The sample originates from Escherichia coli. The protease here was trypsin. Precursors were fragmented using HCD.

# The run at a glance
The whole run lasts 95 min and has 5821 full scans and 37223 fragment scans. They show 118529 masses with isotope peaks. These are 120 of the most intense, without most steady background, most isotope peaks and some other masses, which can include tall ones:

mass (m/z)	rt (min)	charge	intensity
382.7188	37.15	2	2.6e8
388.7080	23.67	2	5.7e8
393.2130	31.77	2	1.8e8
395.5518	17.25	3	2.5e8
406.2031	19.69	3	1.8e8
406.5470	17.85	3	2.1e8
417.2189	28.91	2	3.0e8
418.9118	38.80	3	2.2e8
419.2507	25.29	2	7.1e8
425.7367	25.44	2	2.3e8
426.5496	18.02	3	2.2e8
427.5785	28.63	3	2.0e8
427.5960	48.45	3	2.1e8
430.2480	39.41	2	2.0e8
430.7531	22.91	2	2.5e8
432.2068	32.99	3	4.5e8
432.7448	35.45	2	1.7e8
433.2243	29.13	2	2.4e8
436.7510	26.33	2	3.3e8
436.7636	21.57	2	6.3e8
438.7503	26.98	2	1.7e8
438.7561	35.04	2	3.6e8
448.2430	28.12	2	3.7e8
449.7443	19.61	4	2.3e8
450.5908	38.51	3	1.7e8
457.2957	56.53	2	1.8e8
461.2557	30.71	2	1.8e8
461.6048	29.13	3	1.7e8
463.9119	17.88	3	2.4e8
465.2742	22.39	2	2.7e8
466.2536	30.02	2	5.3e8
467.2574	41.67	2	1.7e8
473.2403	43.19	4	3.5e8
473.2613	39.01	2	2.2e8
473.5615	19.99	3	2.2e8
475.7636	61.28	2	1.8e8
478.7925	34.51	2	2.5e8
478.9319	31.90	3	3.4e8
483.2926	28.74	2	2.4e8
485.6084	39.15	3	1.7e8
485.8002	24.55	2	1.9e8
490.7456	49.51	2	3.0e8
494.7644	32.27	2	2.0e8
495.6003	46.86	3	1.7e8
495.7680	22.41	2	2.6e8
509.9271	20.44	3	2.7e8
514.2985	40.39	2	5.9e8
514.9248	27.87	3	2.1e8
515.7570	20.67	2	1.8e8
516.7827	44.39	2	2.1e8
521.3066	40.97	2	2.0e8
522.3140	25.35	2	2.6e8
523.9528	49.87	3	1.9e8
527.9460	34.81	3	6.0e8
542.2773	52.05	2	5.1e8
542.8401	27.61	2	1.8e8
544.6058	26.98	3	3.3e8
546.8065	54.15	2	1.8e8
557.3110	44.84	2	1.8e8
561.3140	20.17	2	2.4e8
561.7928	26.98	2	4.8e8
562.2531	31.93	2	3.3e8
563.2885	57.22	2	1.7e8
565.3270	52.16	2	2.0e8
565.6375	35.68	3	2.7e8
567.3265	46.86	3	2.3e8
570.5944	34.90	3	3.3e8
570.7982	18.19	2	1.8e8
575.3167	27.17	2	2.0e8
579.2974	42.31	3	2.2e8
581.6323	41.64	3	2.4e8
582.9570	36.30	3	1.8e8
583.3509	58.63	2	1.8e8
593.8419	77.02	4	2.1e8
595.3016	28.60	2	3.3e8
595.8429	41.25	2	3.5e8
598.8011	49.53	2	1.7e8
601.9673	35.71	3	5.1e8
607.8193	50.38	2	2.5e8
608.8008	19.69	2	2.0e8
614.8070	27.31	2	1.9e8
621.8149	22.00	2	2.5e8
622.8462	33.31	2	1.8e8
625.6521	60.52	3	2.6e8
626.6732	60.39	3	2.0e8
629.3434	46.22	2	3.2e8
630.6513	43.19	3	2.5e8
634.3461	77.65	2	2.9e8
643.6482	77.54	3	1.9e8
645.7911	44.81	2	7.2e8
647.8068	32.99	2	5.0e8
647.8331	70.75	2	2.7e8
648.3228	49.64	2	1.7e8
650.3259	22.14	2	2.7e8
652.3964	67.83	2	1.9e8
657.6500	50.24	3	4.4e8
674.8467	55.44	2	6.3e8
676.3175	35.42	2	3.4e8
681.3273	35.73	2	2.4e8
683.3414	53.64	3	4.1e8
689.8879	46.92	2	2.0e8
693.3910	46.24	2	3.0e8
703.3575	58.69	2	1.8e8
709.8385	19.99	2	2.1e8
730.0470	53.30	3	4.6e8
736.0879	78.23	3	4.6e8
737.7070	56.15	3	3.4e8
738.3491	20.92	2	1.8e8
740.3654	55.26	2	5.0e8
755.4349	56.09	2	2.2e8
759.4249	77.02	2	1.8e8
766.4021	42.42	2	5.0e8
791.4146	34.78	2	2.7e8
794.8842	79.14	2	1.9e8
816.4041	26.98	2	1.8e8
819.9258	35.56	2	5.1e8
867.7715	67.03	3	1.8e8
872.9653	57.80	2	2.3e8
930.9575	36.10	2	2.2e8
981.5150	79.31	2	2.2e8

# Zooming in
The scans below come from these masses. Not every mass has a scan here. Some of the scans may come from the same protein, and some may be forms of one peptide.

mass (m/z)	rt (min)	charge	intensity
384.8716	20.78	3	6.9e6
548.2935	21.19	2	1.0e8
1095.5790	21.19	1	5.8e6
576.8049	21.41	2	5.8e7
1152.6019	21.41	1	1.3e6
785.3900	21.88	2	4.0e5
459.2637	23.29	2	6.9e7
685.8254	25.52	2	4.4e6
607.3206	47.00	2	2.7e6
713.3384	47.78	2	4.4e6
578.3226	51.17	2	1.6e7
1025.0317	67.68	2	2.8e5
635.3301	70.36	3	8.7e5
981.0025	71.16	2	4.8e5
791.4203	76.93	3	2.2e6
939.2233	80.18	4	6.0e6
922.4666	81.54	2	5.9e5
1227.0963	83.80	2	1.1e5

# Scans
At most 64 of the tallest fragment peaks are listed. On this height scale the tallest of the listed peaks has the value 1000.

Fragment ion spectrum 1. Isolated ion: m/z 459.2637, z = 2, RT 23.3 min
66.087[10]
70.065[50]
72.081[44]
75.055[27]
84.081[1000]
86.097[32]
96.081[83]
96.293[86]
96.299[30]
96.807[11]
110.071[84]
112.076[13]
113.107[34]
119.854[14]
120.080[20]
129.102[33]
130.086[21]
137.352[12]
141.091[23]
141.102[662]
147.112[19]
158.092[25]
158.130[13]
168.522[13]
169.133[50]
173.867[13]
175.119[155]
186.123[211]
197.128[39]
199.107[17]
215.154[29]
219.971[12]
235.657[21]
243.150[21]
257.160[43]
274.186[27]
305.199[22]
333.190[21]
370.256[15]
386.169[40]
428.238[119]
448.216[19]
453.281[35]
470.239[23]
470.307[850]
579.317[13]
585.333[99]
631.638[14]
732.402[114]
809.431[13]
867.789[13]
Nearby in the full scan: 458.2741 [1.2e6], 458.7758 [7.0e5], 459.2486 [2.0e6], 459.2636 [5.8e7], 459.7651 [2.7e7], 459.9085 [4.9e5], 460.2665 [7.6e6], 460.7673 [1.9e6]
Matched peaks: 70.07 is immonium P, 72.08 is immonium V, 84.08 is immonium K-NH3, 120.08 is immonium F, 158.09 is y1-NH3, 158.13 is a1, 169.13 is int PV-CO, 175.12 is y1, 186.12 is b1, 197.13 is int PV, 235.66 is y4 2+, 257.16 is y2-NH3, 274.19 is y2, 305.20 is a2, 333.19 is b2, 448.22 is b3, 453.28 is y4-NH3, 470.31 is y4, 585.33 is y5, 732.40 is y6
Suggested sequence: (cam)-KFDPVVR
Probability correct: 0.75
Runners-up: K(cam)FDPVVR, probability 0.15

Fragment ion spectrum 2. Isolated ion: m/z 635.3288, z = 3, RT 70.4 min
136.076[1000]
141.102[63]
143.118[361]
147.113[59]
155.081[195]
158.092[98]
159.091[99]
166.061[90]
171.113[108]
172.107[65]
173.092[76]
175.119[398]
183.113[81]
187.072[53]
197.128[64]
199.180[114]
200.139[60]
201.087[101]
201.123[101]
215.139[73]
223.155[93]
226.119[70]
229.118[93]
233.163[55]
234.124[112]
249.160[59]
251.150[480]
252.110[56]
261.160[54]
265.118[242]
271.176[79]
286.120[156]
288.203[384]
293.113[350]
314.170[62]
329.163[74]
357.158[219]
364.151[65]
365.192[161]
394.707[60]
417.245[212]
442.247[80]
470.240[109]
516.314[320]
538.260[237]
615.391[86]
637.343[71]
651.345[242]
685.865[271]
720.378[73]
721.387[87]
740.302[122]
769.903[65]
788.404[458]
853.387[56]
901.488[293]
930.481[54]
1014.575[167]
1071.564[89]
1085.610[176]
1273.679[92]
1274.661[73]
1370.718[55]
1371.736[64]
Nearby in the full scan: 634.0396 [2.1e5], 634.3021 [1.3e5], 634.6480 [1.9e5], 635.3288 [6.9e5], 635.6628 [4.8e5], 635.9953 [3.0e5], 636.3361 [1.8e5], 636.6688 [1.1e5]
Matched peaks: 136.08 is immonium Y, 143.12 is a2, 155.08 is int PG, 158.09 is y1-NH3, 171.11 is b2, 173.09 is int EA-CO, 175.12 is y1, 201.09 is int EA, 223.16 is int LH-CO, 226.12 is int APG, 251.15 is int LH, 265.12 is int YE-CO, 286.12 is int PGM, 293.11 is int YE, 357.16 is int APGM, 364.15 is int YEA, 394.71 is y6 2+, 442.25 is y7-H2O 2+, 470.24 is int PGMAL, 538.26 is y4, 637.34 is y11 2+, 651.35 is y5, 685.87 is y12 2+, 721.39 is y13 2+, 788.40 is y6, 901.49 is y7, 1014.58 is y8, 1085.61 is y9, 1273.68 is y11, 1370.72 is y12
Suggested sequence: GIYEAPGMALLHIAYER
Probability correct: 0.99
Runners-up: n/a

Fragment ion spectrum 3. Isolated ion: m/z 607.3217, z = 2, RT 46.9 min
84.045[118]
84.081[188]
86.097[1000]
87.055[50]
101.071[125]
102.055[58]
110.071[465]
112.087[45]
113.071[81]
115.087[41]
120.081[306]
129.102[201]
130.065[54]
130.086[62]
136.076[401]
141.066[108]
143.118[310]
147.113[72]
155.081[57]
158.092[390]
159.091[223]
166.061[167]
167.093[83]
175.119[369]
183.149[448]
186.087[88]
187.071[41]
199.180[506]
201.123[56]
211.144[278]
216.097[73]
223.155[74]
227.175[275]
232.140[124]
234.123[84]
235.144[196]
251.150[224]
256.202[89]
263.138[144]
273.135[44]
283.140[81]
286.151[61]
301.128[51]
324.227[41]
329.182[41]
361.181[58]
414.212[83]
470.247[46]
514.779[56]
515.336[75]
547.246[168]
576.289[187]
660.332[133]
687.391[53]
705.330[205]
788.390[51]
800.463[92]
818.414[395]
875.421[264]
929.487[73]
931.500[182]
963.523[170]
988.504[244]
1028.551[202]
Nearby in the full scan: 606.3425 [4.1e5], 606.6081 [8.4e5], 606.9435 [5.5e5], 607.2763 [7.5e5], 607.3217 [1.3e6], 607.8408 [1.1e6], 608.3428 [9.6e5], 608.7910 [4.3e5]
Matched peaks: 84.05 is immonium E-H2O, 86.10 is immonium L/I, 87.06 is a1, 101.07 is immonium Q, 102.06 is immonium E, 112.09 is immonium R-NH3, 158.09 is a2, 159.09 is immonium W, 175.12 is y1, 186.09 is b2, 283.14 is b3, 286.15 is y2-NH3, 324.23 is int PLL, 514.78 is y8 2+, 576.29 is y4, 705.33 is y5, 818.41 is y6, 931.50 is y7, 1028.55 is y8
Suggested sequence: NAPLLESWQR
Probability correct: 0.99
Runners-up: n/a

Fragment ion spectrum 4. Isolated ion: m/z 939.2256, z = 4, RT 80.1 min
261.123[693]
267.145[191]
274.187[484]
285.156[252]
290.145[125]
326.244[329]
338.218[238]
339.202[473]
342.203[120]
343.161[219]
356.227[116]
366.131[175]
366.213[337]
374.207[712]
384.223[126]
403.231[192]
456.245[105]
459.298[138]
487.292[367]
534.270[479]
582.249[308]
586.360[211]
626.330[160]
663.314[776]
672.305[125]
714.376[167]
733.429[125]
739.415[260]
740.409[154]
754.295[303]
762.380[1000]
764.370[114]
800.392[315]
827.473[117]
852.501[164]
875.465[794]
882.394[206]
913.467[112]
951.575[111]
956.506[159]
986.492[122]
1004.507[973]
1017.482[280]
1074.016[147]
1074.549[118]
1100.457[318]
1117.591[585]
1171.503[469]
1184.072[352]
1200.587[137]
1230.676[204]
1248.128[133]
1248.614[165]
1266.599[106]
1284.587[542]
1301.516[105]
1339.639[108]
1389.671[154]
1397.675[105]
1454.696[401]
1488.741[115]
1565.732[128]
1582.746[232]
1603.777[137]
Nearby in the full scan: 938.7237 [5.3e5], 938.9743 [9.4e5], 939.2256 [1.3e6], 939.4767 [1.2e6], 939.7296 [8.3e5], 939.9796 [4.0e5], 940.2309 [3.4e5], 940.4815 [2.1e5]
Matched peaks: 290.15 is y2, 326.24 is b3, 342.20 is int LLD, 343.16 is int LDN, 366.13 is int SDY, 456.25 is int LLDN, 582.25 is y4, 754.30 is y6, 882.39 is y7, 1100.46 is y9, 1171.50 is y10, 1184.07 is y22 2+, 1248.13 is y23 2+, 1266.60 is y11-H2O, 1284.59 is y11, 1397.68 is y12, 1454.70 is y13, 1565.73 is y14-NH3, 1582.75 is y14
Suggested sequence: VLLLDNLSDYIKPGMSVEAIQGIIASMKGDYEDR
Probability correct: 0.90
Runners-up: n/a

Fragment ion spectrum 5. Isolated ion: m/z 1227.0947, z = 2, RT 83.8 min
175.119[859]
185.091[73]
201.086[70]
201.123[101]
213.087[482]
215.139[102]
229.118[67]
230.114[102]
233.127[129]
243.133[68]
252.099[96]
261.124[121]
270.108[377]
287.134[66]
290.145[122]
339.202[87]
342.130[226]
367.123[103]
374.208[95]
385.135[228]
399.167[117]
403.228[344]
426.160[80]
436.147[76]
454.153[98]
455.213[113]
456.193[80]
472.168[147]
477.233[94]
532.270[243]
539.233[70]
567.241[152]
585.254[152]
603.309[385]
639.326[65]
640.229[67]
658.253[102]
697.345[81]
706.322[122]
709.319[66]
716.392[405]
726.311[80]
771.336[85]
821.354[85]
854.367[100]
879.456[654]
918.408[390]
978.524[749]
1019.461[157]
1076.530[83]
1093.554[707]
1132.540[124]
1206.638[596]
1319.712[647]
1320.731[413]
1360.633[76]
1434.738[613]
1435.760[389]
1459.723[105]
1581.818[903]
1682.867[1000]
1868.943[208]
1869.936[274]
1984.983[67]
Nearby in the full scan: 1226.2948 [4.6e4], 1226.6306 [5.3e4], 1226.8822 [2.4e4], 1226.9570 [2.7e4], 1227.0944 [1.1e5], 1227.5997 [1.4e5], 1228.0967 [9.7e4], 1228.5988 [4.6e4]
Matched peaks: 175.12 is y1, 185.09 is int PD-CO, 201.09 is int AE, 201.12 is b2, 213.09 is int PD, 215.14 is int EI-CO, 229.12 is int DL, 243.13 is int EI, 270.11 is int DGP, 290.15 is y2, 385.14 is int DGPD, 399.17 is int PDW, 403.23 is y3, 477.23 is int TFDL, 532.27 is y4, 567.24 is b6-H2O, 585.25 is b6, 603.31 is y5, 716.39 is y6, 771.34 is b7, 854.37 is b8-H2O, 879.46 is y7, 978.52 is y8, 1019.46 is b9, 1076.53 is y9-NH3, 1093.55 is y9, 1206.64 is y10, 1319.71 is y11, 1360.63 is b12, 1434.74 is y12, 1581.82 is y13, 1682.87 is y14, 1868.94 is y15, 1869.94 is y15 isotope
Suggested sequence: LSDGPDWTFDLLDVYLAEIDR
Probability correct: 0.99
Runners-up: n/a

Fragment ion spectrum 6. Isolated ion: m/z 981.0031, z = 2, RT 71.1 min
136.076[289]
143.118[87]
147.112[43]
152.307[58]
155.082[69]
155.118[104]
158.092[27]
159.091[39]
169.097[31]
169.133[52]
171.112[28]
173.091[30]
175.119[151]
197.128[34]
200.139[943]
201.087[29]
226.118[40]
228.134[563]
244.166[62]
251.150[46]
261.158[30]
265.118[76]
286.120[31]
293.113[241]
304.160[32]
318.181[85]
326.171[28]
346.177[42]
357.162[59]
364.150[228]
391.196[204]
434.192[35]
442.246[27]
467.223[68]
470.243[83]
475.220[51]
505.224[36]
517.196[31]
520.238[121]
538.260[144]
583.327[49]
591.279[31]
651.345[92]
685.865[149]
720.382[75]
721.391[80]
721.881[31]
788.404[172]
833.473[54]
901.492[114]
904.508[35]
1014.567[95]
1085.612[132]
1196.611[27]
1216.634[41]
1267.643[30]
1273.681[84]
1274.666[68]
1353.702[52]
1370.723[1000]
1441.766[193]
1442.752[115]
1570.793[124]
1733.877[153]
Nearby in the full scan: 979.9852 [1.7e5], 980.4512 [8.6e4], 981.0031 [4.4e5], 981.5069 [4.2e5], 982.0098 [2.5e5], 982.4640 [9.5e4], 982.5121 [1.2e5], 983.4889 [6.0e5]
Against scan 2, the neutral mass is about 57.03 Da heavier. The peaks in common include scan 2's y6, y7, y8, y9, y11, y12, y12 2+ and y13 2+. Shifted by that mass: that scan's b2 to 228.13.
Matched peaks: 136.08 is immonium Y, 155.08 is int PG, 158.09 is y1-NH3, 169.10 is int AP, 173.09 is int EA-CO, 175.12 is y1, 200.14 is a2, 201.09 is int EA, 226.12 is int APG, 228.13 is b2, 251.15 is int LH, 265.12 is int YE-CO, 286.12 is int PGM, 293.11 is int YE, 304.16 is y2, 364.15 is int YEA, 391.20 is b3, 467.22 is y3, 470.24 is int PGMAL, 520.24 is b4, 538.26 is y4, 583.33 is int PGMALL, 591.28 is b5, 651.35 is y5, 685.87 is y12 2+, 721.39 is y13 2+, 788.40 is y6, 901.49 is y7, 1014.57 is y8, 1085.61 is y9, 1216.63 is y10, 1273.68 is y11, 1353.70 is y12-NH3, 1370.72 is y12, 1441.77 is y13, 1570.79 is y14, 1733.88 is y15
Suggested sequence: (cam)-GIYEAPGMALLHIAYER
Probability correct: 0.75
Runners-up: n/a

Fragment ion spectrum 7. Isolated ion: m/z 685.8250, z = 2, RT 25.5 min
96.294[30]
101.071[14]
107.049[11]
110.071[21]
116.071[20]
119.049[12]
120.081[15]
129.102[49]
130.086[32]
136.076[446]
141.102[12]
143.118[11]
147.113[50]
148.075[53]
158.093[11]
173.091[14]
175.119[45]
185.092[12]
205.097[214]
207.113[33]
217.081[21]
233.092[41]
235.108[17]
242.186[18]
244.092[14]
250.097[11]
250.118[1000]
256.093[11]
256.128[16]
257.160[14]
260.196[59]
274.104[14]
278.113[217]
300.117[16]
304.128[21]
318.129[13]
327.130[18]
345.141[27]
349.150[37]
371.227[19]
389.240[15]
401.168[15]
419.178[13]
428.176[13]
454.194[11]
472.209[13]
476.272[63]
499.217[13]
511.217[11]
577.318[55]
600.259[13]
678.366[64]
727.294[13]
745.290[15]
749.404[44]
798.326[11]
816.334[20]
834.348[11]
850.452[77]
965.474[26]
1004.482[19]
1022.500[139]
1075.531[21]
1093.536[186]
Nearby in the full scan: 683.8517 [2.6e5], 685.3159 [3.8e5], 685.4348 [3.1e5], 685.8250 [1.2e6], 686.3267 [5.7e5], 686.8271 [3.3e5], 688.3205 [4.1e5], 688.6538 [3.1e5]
Matched peaks: 129.10 is y1-H2O, 130.09 is y1-NH3, 136.08 is immonium Y, 147.11 is y1, 173.09 is int TA, 207.11 is int YA-CO, 217.08 is int DT, 235.11 is int YA, 242.19 is y2-H2O, 244.09 is int AGD, 250.12 is a2, 256.09 is int GDT-H2O, 260.20 is y2, 274.10 is int GDT, 278.11 is b2, 300.12 is int TSE-H2O, 318.13 is int TSE, 345.14 is int AGDT, 349.15 is b3, 371.23 is y3-H2O, 389.24 is y3, 419.18 is int TTSE, 476.27 is y4, 577.32 is y5, 678.37 is y6, 749.40 is y7, 850.45 is y8, 965.47 is y9, 1004.48 is y10-H2O, 1022.50 is y10, 1075.53 is y11-H2O, 1093.54 is y11
Suggested sequence: (cam)-GYAGDTATTSEIK
Probability correct: 0.65
Runners-up: n/a

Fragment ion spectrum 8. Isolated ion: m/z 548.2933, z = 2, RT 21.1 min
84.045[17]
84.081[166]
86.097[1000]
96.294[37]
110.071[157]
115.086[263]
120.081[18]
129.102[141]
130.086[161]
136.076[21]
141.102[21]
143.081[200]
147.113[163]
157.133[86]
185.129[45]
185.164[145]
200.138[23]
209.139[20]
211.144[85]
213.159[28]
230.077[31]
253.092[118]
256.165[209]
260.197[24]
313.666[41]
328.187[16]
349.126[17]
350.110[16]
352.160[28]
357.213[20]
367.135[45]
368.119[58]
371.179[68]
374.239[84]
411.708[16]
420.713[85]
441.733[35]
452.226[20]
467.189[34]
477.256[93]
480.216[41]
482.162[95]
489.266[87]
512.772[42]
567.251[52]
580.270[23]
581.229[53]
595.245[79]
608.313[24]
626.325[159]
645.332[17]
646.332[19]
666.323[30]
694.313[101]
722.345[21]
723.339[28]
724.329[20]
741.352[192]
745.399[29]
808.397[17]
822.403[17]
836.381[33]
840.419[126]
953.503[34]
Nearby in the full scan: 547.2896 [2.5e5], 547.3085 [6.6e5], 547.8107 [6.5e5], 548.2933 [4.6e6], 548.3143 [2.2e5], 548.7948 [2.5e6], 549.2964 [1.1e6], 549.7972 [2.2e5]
Matched peaks: 84.08 is immonium K-NH3, 86.10 is immonium L/I, 110.07 is immonium H, 115.09 is a2, 129.10 is y1-H2O, 130.09 is y1-NH3, 143.08 is b2, 147.11 is y1, 157.13 is int AL-CO, 185.13 is int AL, 185.16 is int LV-CO, 213.16 is int LV, 230.08 is int DN, 253.09 is int DH, 256.17 is b3, 260.20 is y2, 313.67 is y5 2+, 328.19 is int LVD, 352.16 is int VDH, 357.21 is y3-NH3, 367.14 is int HDN, 368.12 is int DHD, 371.18 is y6 2+, 374.24 is y3, 411.71 is y7-H2O 2+, 420.71 is y7 2+, 467.19 is int VDHD, 477.26 is y8 2+, 480.22 is int HDNI, 482.16 is int DHDN, 489.27 is y4, 512.77 is y9 2+, 608.31 is y5-H2O, 626.33 is y5, 722.35 is b7, 723.34 is y6-H2O, 724.33 is y6-NH3, 741.35 is y6, 808.40 is a8, 822.40 is y7-H2O, 836.38 is b8, 840.42 is y7, 953.50 is y8
Suggested sequence: AALVDHDNIK
Probability correct: 0.99
Runners-up: n/a

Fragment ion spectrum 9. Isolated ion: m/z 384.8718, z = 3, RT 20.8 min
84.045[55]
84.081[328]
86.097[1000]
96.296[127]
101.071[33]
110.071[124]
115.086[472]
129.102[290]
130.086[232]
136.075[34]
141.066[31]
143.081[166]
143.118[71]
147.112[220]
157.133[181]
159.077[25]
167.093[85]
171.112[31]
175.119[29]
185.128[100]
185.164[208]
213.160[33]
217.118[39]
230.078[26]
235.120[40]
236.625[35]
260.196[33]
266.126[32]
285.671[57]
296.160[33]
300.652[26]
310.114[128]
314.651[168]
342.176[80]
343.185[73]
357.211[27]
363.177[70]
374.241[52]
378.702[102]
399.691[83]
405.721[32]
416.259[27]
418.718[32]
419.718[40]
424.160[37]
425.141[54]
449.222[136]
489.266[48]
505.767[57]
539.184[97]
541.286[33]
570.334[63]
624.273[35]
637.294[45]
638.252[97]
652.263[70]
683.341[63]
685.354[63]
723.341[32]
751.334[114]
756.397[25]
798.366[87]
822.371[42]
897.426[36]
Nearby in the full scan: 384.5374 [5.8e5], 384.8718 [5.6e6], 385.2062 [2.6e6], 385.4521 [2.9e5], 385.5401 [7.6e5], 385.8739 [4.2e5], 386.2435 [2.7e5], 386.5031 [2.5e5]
Against scan 8, the neutral mass is about 57.02 Da heavier. The peaks in common include that scan's b2, y1, y2, y3 and y4. Moved by the same mass, divided by the ion's charge: that scan's y5 to 683.34, y5 2+ to 342.18, y6 to 798.37, y6 2+ to 399.69, y7 to 897.43.
Matched peaks: 84.08 is immonium K-NH3, 86.10 is immonium L/I, 110.07 is immonium H, 115.09 is a2, 129.10 is y1-H2O, 130.09 is y1-NH3, 143.08 is b2, 147.11 is y1, 157.13 is int AL-CO, 185.13 is int AL, 185.16 is int LV-CO, 213.16 is int LV, 230.08 is int DN, 236.63 is y4-NH3 2+, 260.20 is y2, 310.11 is int DH(cam), 342.18 is y5 2+, 357.21 is y3-NH3, 374.24 is y3, 399.69 is y6 2+, 424.16 is int H(cam)DN, 425.14 is int DH(cam)D, 449.22 is y7 2+, 489.27 is y4, 505.77 is y8 2+, 539.18 is int DH(cam)DN, 541.29 is y9 2+, 683.34 is y5, 798.37 is y6, 897.43 is y7
Suggested sequence: AALVDH(cam)DNIK
Probability correct: 0.90
Runners-up: n/a

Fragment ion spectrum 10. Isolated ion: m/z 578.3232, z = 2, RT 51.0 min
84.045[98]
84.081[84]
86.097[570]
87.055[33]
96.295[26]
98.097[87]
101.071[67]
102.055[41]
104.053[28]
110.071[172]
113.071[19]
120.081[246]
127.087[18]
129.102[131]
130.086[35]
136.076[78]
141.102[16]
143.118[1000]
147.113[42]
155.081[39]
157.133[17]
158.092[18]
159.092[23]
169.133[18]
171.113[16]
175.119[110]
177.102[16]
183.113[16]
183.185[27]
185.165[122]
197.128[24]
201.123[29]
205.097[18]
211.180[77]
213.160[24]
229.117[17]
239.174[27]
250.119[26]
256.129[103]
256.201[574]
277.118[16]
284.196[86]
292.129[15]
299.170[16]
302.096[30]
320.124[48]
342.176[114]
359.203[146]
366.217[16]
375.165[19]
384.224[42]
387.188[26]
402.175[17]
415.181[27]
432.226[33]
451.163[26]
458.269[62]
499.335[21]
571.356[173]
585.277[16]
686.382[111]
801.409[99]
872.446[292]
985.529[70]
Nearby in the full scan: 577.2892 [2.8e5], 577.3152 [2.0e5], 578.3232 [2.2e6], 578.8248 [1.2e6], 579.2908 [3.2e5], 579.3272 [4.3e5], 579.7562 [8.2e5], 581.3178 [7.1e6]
Matched peaks: 86.10 is immonium L/I, 143.12 is a1, 158.09 is y1-NH3, 169.13 is int VP-CO, 171.11 is b1, 175.12 is y1, 185.17 is int IV-CO, 197.13 is int VP, 201.12 is int DI-CO, 213.16 is int IV, 229.12 is int DI, 256.20 is a2, 284.20 is b2, 302.10 is int ADD, 342.18 is y3-NH3, 359.20 is y3, 415.18 is int LADD, 458.27 is y4, 571.36 is y5, 686.38 is y6, 801.41 is y7, 872.45 is y8, 985.53 is y9
Suggested sequence: (cam)-LLADDIVPSR
Probability correct: 0.90
Runners-up: n/a

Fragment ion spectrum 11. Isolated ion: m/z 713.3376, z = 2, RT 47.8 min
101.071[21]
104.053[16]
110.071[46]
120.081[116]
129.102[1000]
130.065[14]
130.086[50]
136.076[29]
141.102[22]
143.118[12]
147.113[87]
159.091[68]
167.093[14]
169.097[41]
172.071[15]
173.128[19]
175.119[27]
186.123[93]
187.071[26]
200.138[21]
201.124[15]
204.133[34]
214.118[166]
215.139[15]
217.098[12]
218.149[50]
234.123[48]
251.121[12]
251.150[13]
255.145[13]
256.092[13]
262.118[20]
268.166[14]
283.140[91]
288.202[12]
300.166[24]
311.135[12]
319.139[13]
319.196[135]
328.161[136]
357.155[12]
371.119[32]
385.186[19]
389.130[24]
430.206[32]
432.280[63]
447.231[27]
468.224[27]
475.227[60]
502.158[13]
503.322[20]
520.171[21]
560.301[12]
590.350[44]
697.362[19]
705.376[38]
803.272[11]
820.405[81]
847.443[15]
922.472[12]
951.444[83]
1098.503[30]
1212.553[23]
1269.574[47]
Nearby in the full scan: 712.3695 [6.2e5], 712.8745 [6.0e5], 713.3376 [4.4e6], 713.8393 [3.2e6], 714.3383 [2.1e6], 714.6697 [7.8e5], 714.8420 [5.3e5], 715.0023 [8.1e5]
Matched peaks: 104.05 is immonium M, 120.08 is immonium F, 129.10 is a1, 130.09 is y1-NH3, 147.11 is y1, 172.07 is int GN, 186.12 is a2, 200.14 is y2-H2O, 201.12 is y2-NH3, 214.12 is b2, 215.14 is int IT, 218.15 is y2, 234.12 is int NF-CO, 262.12 is int NF, 300.17 is a3, 311.14 is b3-NH3, 319.14 is int GNF, 319.20 is y3, 328.16 is b3, 389.13 is int DDSA, 432.28 is y4, 447.23 is a4, 475.23 is b4, 503.32 is y5, 590.35 is y6, 705.38 is y7, 820.41 is y8, 951.44 is y9, 1098.50 is y10, 1212.55 is y11, 1269.57 is y12
Suggested sequence: (cam)-VGNFMDDSAITAK
Probability correct: 0.85
Runners-up: n/a

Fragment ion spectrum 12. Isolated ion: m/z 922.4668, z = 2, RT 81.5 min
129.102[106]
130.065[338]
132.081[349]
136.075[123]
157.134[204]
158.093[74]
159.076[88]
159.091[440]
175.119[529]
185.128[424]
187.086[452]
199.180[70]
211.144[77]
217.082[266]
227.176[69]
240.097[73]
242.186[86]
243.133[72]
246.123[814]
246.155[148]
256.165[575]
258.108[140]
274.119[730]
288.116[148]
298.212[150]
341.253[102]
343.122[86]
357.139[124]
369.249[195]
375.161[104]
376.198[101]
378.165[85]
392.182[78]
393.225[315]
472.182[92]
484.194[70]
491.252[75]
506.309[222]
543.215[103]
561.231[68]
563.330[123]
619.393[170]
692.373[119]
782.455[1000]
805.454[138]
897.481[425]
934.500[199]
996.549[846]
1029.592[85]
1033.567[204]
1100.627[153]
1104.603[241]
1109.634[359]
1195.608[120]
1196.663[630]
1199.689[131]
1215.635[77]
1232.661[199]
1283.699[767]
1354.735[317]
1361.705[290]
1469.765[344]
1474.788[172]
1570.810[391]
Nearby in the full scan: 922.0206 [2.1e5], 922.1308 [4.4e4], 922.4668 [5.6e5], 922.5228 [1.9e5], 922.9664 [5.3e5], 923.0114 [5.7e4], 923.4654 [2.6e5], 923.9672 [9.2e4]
Matched peaks: 136.08 is immonium Y, 158.09 is y1-NH3, 159.08 is int AS, 159.09 is immonium W, 175.12 is y1, 199.18 is int LI-CO, 217.08 is int TD, 227.18 is int LI, 246.12 is a2, 246.16 is y2, 274.12 is b2, 288.12 is int TDA, 376.20 is y3-NH3, 378.17 is int VDY, 392.18 is int DYL, 393.23 is y3, 472.18 is b4-H2O, 491.25 is int IVDY, 506.31 is y4, 543.22 is b5-H2O, 561.23 is b5, 619.39 is y5, 782.46 is y6, 897.48 is y7, 996.55 is y8, 1109.63 is y9, 1196.66 is y10, 1283.70 is y11, 1354.74 is y12, 1469.77 is y13, 1570.81 is y14
Suggested sequence: SWTDASSIVDYLIFAR
Probability correct: 0.99
Runners-up: n/a
Likely co-fragmented peptide: ALALLEQAVEIEQLFR, 2+, precursor 922.02. Ions: 185.13 is b2, 256.17 is b3, 369.25 is b4, 563.33 is y4, 692.37 is y5, 805.45 is y6, 934.50 is y7, 1033.57 is y8, 1104.60 is y9, 1232.66 is y10, 1361.71 is y11, 1474.79 is y12

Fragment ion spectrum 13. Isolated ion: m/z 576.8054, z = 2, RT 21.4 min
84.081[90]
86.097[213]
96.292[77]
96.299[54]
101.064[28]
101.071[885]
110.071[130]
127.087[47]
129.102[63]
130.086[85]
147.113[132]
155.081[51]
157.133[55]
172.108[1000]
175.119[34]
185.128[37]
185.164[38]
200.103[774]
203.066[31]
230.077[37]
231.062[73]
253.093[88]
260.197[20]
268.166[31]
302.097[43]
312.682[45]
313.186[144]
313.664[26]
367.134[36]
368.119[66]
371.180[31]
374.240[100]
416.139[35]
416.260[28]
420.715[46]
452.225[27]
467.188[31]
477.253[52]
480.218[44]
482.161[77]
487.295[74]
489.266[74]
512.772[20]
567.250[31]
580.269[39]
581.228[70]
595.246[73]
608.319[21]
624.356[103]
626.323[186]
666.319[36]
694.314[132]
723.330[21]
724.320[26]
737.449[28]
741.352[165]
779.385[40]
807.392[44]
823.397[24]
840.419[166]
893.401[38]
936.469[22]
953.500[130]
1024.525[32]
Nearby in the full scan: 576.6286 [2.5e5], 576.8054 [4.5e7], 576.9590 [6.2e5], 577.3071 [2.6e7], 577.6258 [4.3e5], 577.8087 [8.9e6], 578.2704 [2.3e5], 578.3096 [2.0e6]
Same neutral mass as scan 9, in a different charge state. A modification may sit on another residue here, which would move the fragments between the two sites. Shared peaks include that scan's y1, y2, y3 and y4.
Matched peaks: 84.08 is immonium K-NH3, 86.10 is immonium L/I, 101.07 is a1, 110.07 is immonium H, 129.10 is y1-H2O, 130.09 is y1-NH3, 147.11 is y1, 157.13 is int AL-CO, 172.11 is a2, 185.13 is int AL, 200.10 is b2, 230.08 is int DN, 253.09 is int DH, 260.20 is y2, 313.19 is b3, 313.66 is y5 2+, 367.13 is int HDN, 368.12 is int DHD, 371.18 is y6 2+, 374.24 is y3, 420.72 is y7 2+, 467.19 is int VDHD, 477.25 is y8 2+, 480.22 is int HDNI, 482.16 is int DHDN, 489.27 is y4, 512.77 is y9 2+, 608.32 is y5-H2O, 626.32 is y5, 723.33 is y6-H2O, 724.32 is y6-NH3, 741.35 is y6, 823.40 is y7-NH3, 840.42 is y7, 893.40 is b8, 936.47 is y8-NH3, 953.50 is y8, 1024.53 is y9
Suggested sequence: (cam)-AALVDHDNIK
Probability correct: 0.85
Runners-up: n/a

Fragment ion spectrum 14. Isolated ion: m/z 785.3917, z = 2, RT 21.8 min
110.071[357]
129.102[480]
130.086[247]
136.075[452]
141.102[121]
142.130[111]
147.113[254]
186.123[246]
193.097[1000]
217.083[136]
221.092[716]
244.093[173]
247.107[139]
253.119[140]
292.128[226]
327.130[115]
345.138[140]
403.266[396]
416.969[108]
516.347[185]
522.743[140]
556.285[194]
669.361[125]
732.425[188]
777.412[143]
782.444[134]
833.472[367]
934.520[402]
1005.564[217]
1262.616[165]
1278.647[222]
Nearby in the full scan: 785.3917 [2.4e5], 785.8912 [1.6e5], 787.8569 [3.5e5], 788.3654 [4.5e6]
Matched peaks: 129.10 is y1-H2O, 130.09 is y1-NH3, 136.08 is immonium Y, 147.11 is y1, 193.10 is a2, 217.08 is int DT, 221.09 is b2, 244.09 is int AGD, 292.13 is b3, 345.14 is int AGDT, 403.27 is y3, 516.35 is y4, 732.43 is y6, 833.47 is y7, 934.52 is y8, 1005.56 is y9, 1278.65 is y12
Suggested sequence: GYAGDTATTSEIK(cam)AK
Probability correct: 0.70
Runners-up: n/a

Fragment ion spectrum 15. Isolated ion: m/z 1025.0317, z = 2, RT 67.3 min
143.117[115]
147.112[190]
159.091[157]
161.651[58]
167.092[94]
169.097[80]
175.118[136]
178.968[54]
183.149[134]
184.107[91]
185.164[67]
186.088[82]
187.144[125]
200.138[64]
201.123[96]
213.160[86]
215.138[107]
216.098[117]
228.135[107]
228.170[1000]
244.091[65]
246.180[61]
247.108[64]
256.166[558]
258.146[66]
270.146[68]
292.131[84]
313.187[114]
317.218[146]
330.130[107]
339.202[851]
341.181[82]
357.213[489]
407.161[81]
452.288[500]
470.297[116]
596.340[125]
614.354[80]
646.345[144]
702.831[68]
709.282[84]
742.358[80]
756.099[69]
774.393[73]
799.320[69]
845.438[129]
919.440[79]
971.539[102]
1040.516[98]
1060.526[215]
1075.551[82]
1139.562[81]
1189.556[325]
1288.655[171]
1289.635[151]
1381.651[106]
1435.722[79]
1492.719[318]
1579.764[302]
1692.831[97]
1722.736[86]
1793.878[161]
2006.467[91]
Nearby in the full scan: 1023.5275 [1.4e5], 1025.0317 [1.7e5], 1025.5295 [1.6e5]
Matched peaks: 147.11 is y1, 187.14 is int TL-CO, 201.12 is int VT, 215.14 is int TL, 216.10 is int SQ, 228.17 is a2, 246.18 is y2, 256.17 is b2, 258.15 is int LSG, 292.13 is int SGF, 317.22 is y3, 330.13 is int AEE, 339.20 is b3-H2O, 357.21 is b3, 452.29 is b4-H2O, 470.30 is b4, 596.34 is b6-H2O, 614.35 is b6, 646.35 is y6, 774.39 is y7, 845.44 is y8, 1060.53 is y10, 1189.56 is y11, 1288.66 is y12, 1435.72 is y13, 1492.72 is y14, 1579.76 is y15, 1692.83 is y16, 1793.88 is y17
Suggested sequence: (cam)-VVTLSGFVESQAQAEEAVK
Probability correct: 0.70
Runners-up: n/a

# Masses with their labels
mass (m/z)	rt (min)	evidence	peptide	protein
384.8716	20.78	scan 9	AALVDH(cam)DNIK	osmY
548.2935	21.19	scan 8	AALVDHDNIK	osmY
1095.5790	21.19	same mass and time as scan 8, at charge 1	AALVDHDNIK	osmY
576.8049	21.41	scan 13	(cam)-AALVDHDNIK	osmY
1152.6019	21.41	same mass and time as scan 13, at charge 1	(cam)-AALVDHDNIK	osmY
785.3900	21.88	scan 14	GYAGDTATTSEIK(cam)AK (uncertain)	osmY, if the peptide is right
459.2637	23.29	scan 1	(cam)-KFDPVVR (site uncertain)	rpmG
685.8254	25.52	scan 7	(cam)-GYAGDTATTSEIK (uncertain)	osmY, if the peptide is right
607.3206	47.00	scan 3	NAPLLESWQR	ycgB
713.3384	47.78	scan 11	(cam)-VGNFMDDSAITAK	osmY
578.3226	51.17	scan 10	(cam)-LLADDIVPSR	osmY
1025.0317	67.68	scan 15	(cam)-VVTLSGFVESQAQAEEAVK (uncertain)	osmY, if the peptide is right
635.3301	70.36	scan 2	GIYEAPGMALLHIAYER	argG
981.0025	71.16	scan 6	(cam)-GIYEAPGMALLHIAYER (uncertain)	argG, if the peptide is right
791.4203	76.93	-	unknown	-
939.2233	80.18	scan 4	VLLLDNLSDYIKPGMSVEAIQGIIASMKGDYEDR	tmaR
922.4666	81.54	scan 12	SWTDASSIVDYLIFAR	ycgB
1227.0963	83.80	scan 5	LSDGPDWTFDLLDVYLAEIDR	ycgB

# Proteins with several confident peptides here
- Scans 3, 5 and 12: 3 peptides of Uncharacterized protein YcgB (ycgB, P29013). These scans cover residues 14-34, 139-154 and 250-259 of its 510 residues.
- Scans 8, 9, 10, 11 and 13: 3 peptides of Osmotically-inducible protein Y (osmY, P0AFH8). These scans cover residues 50-62, 65-74 and 146-155 of its 201 residues. Scans 7, 14 and 15 may belong here too.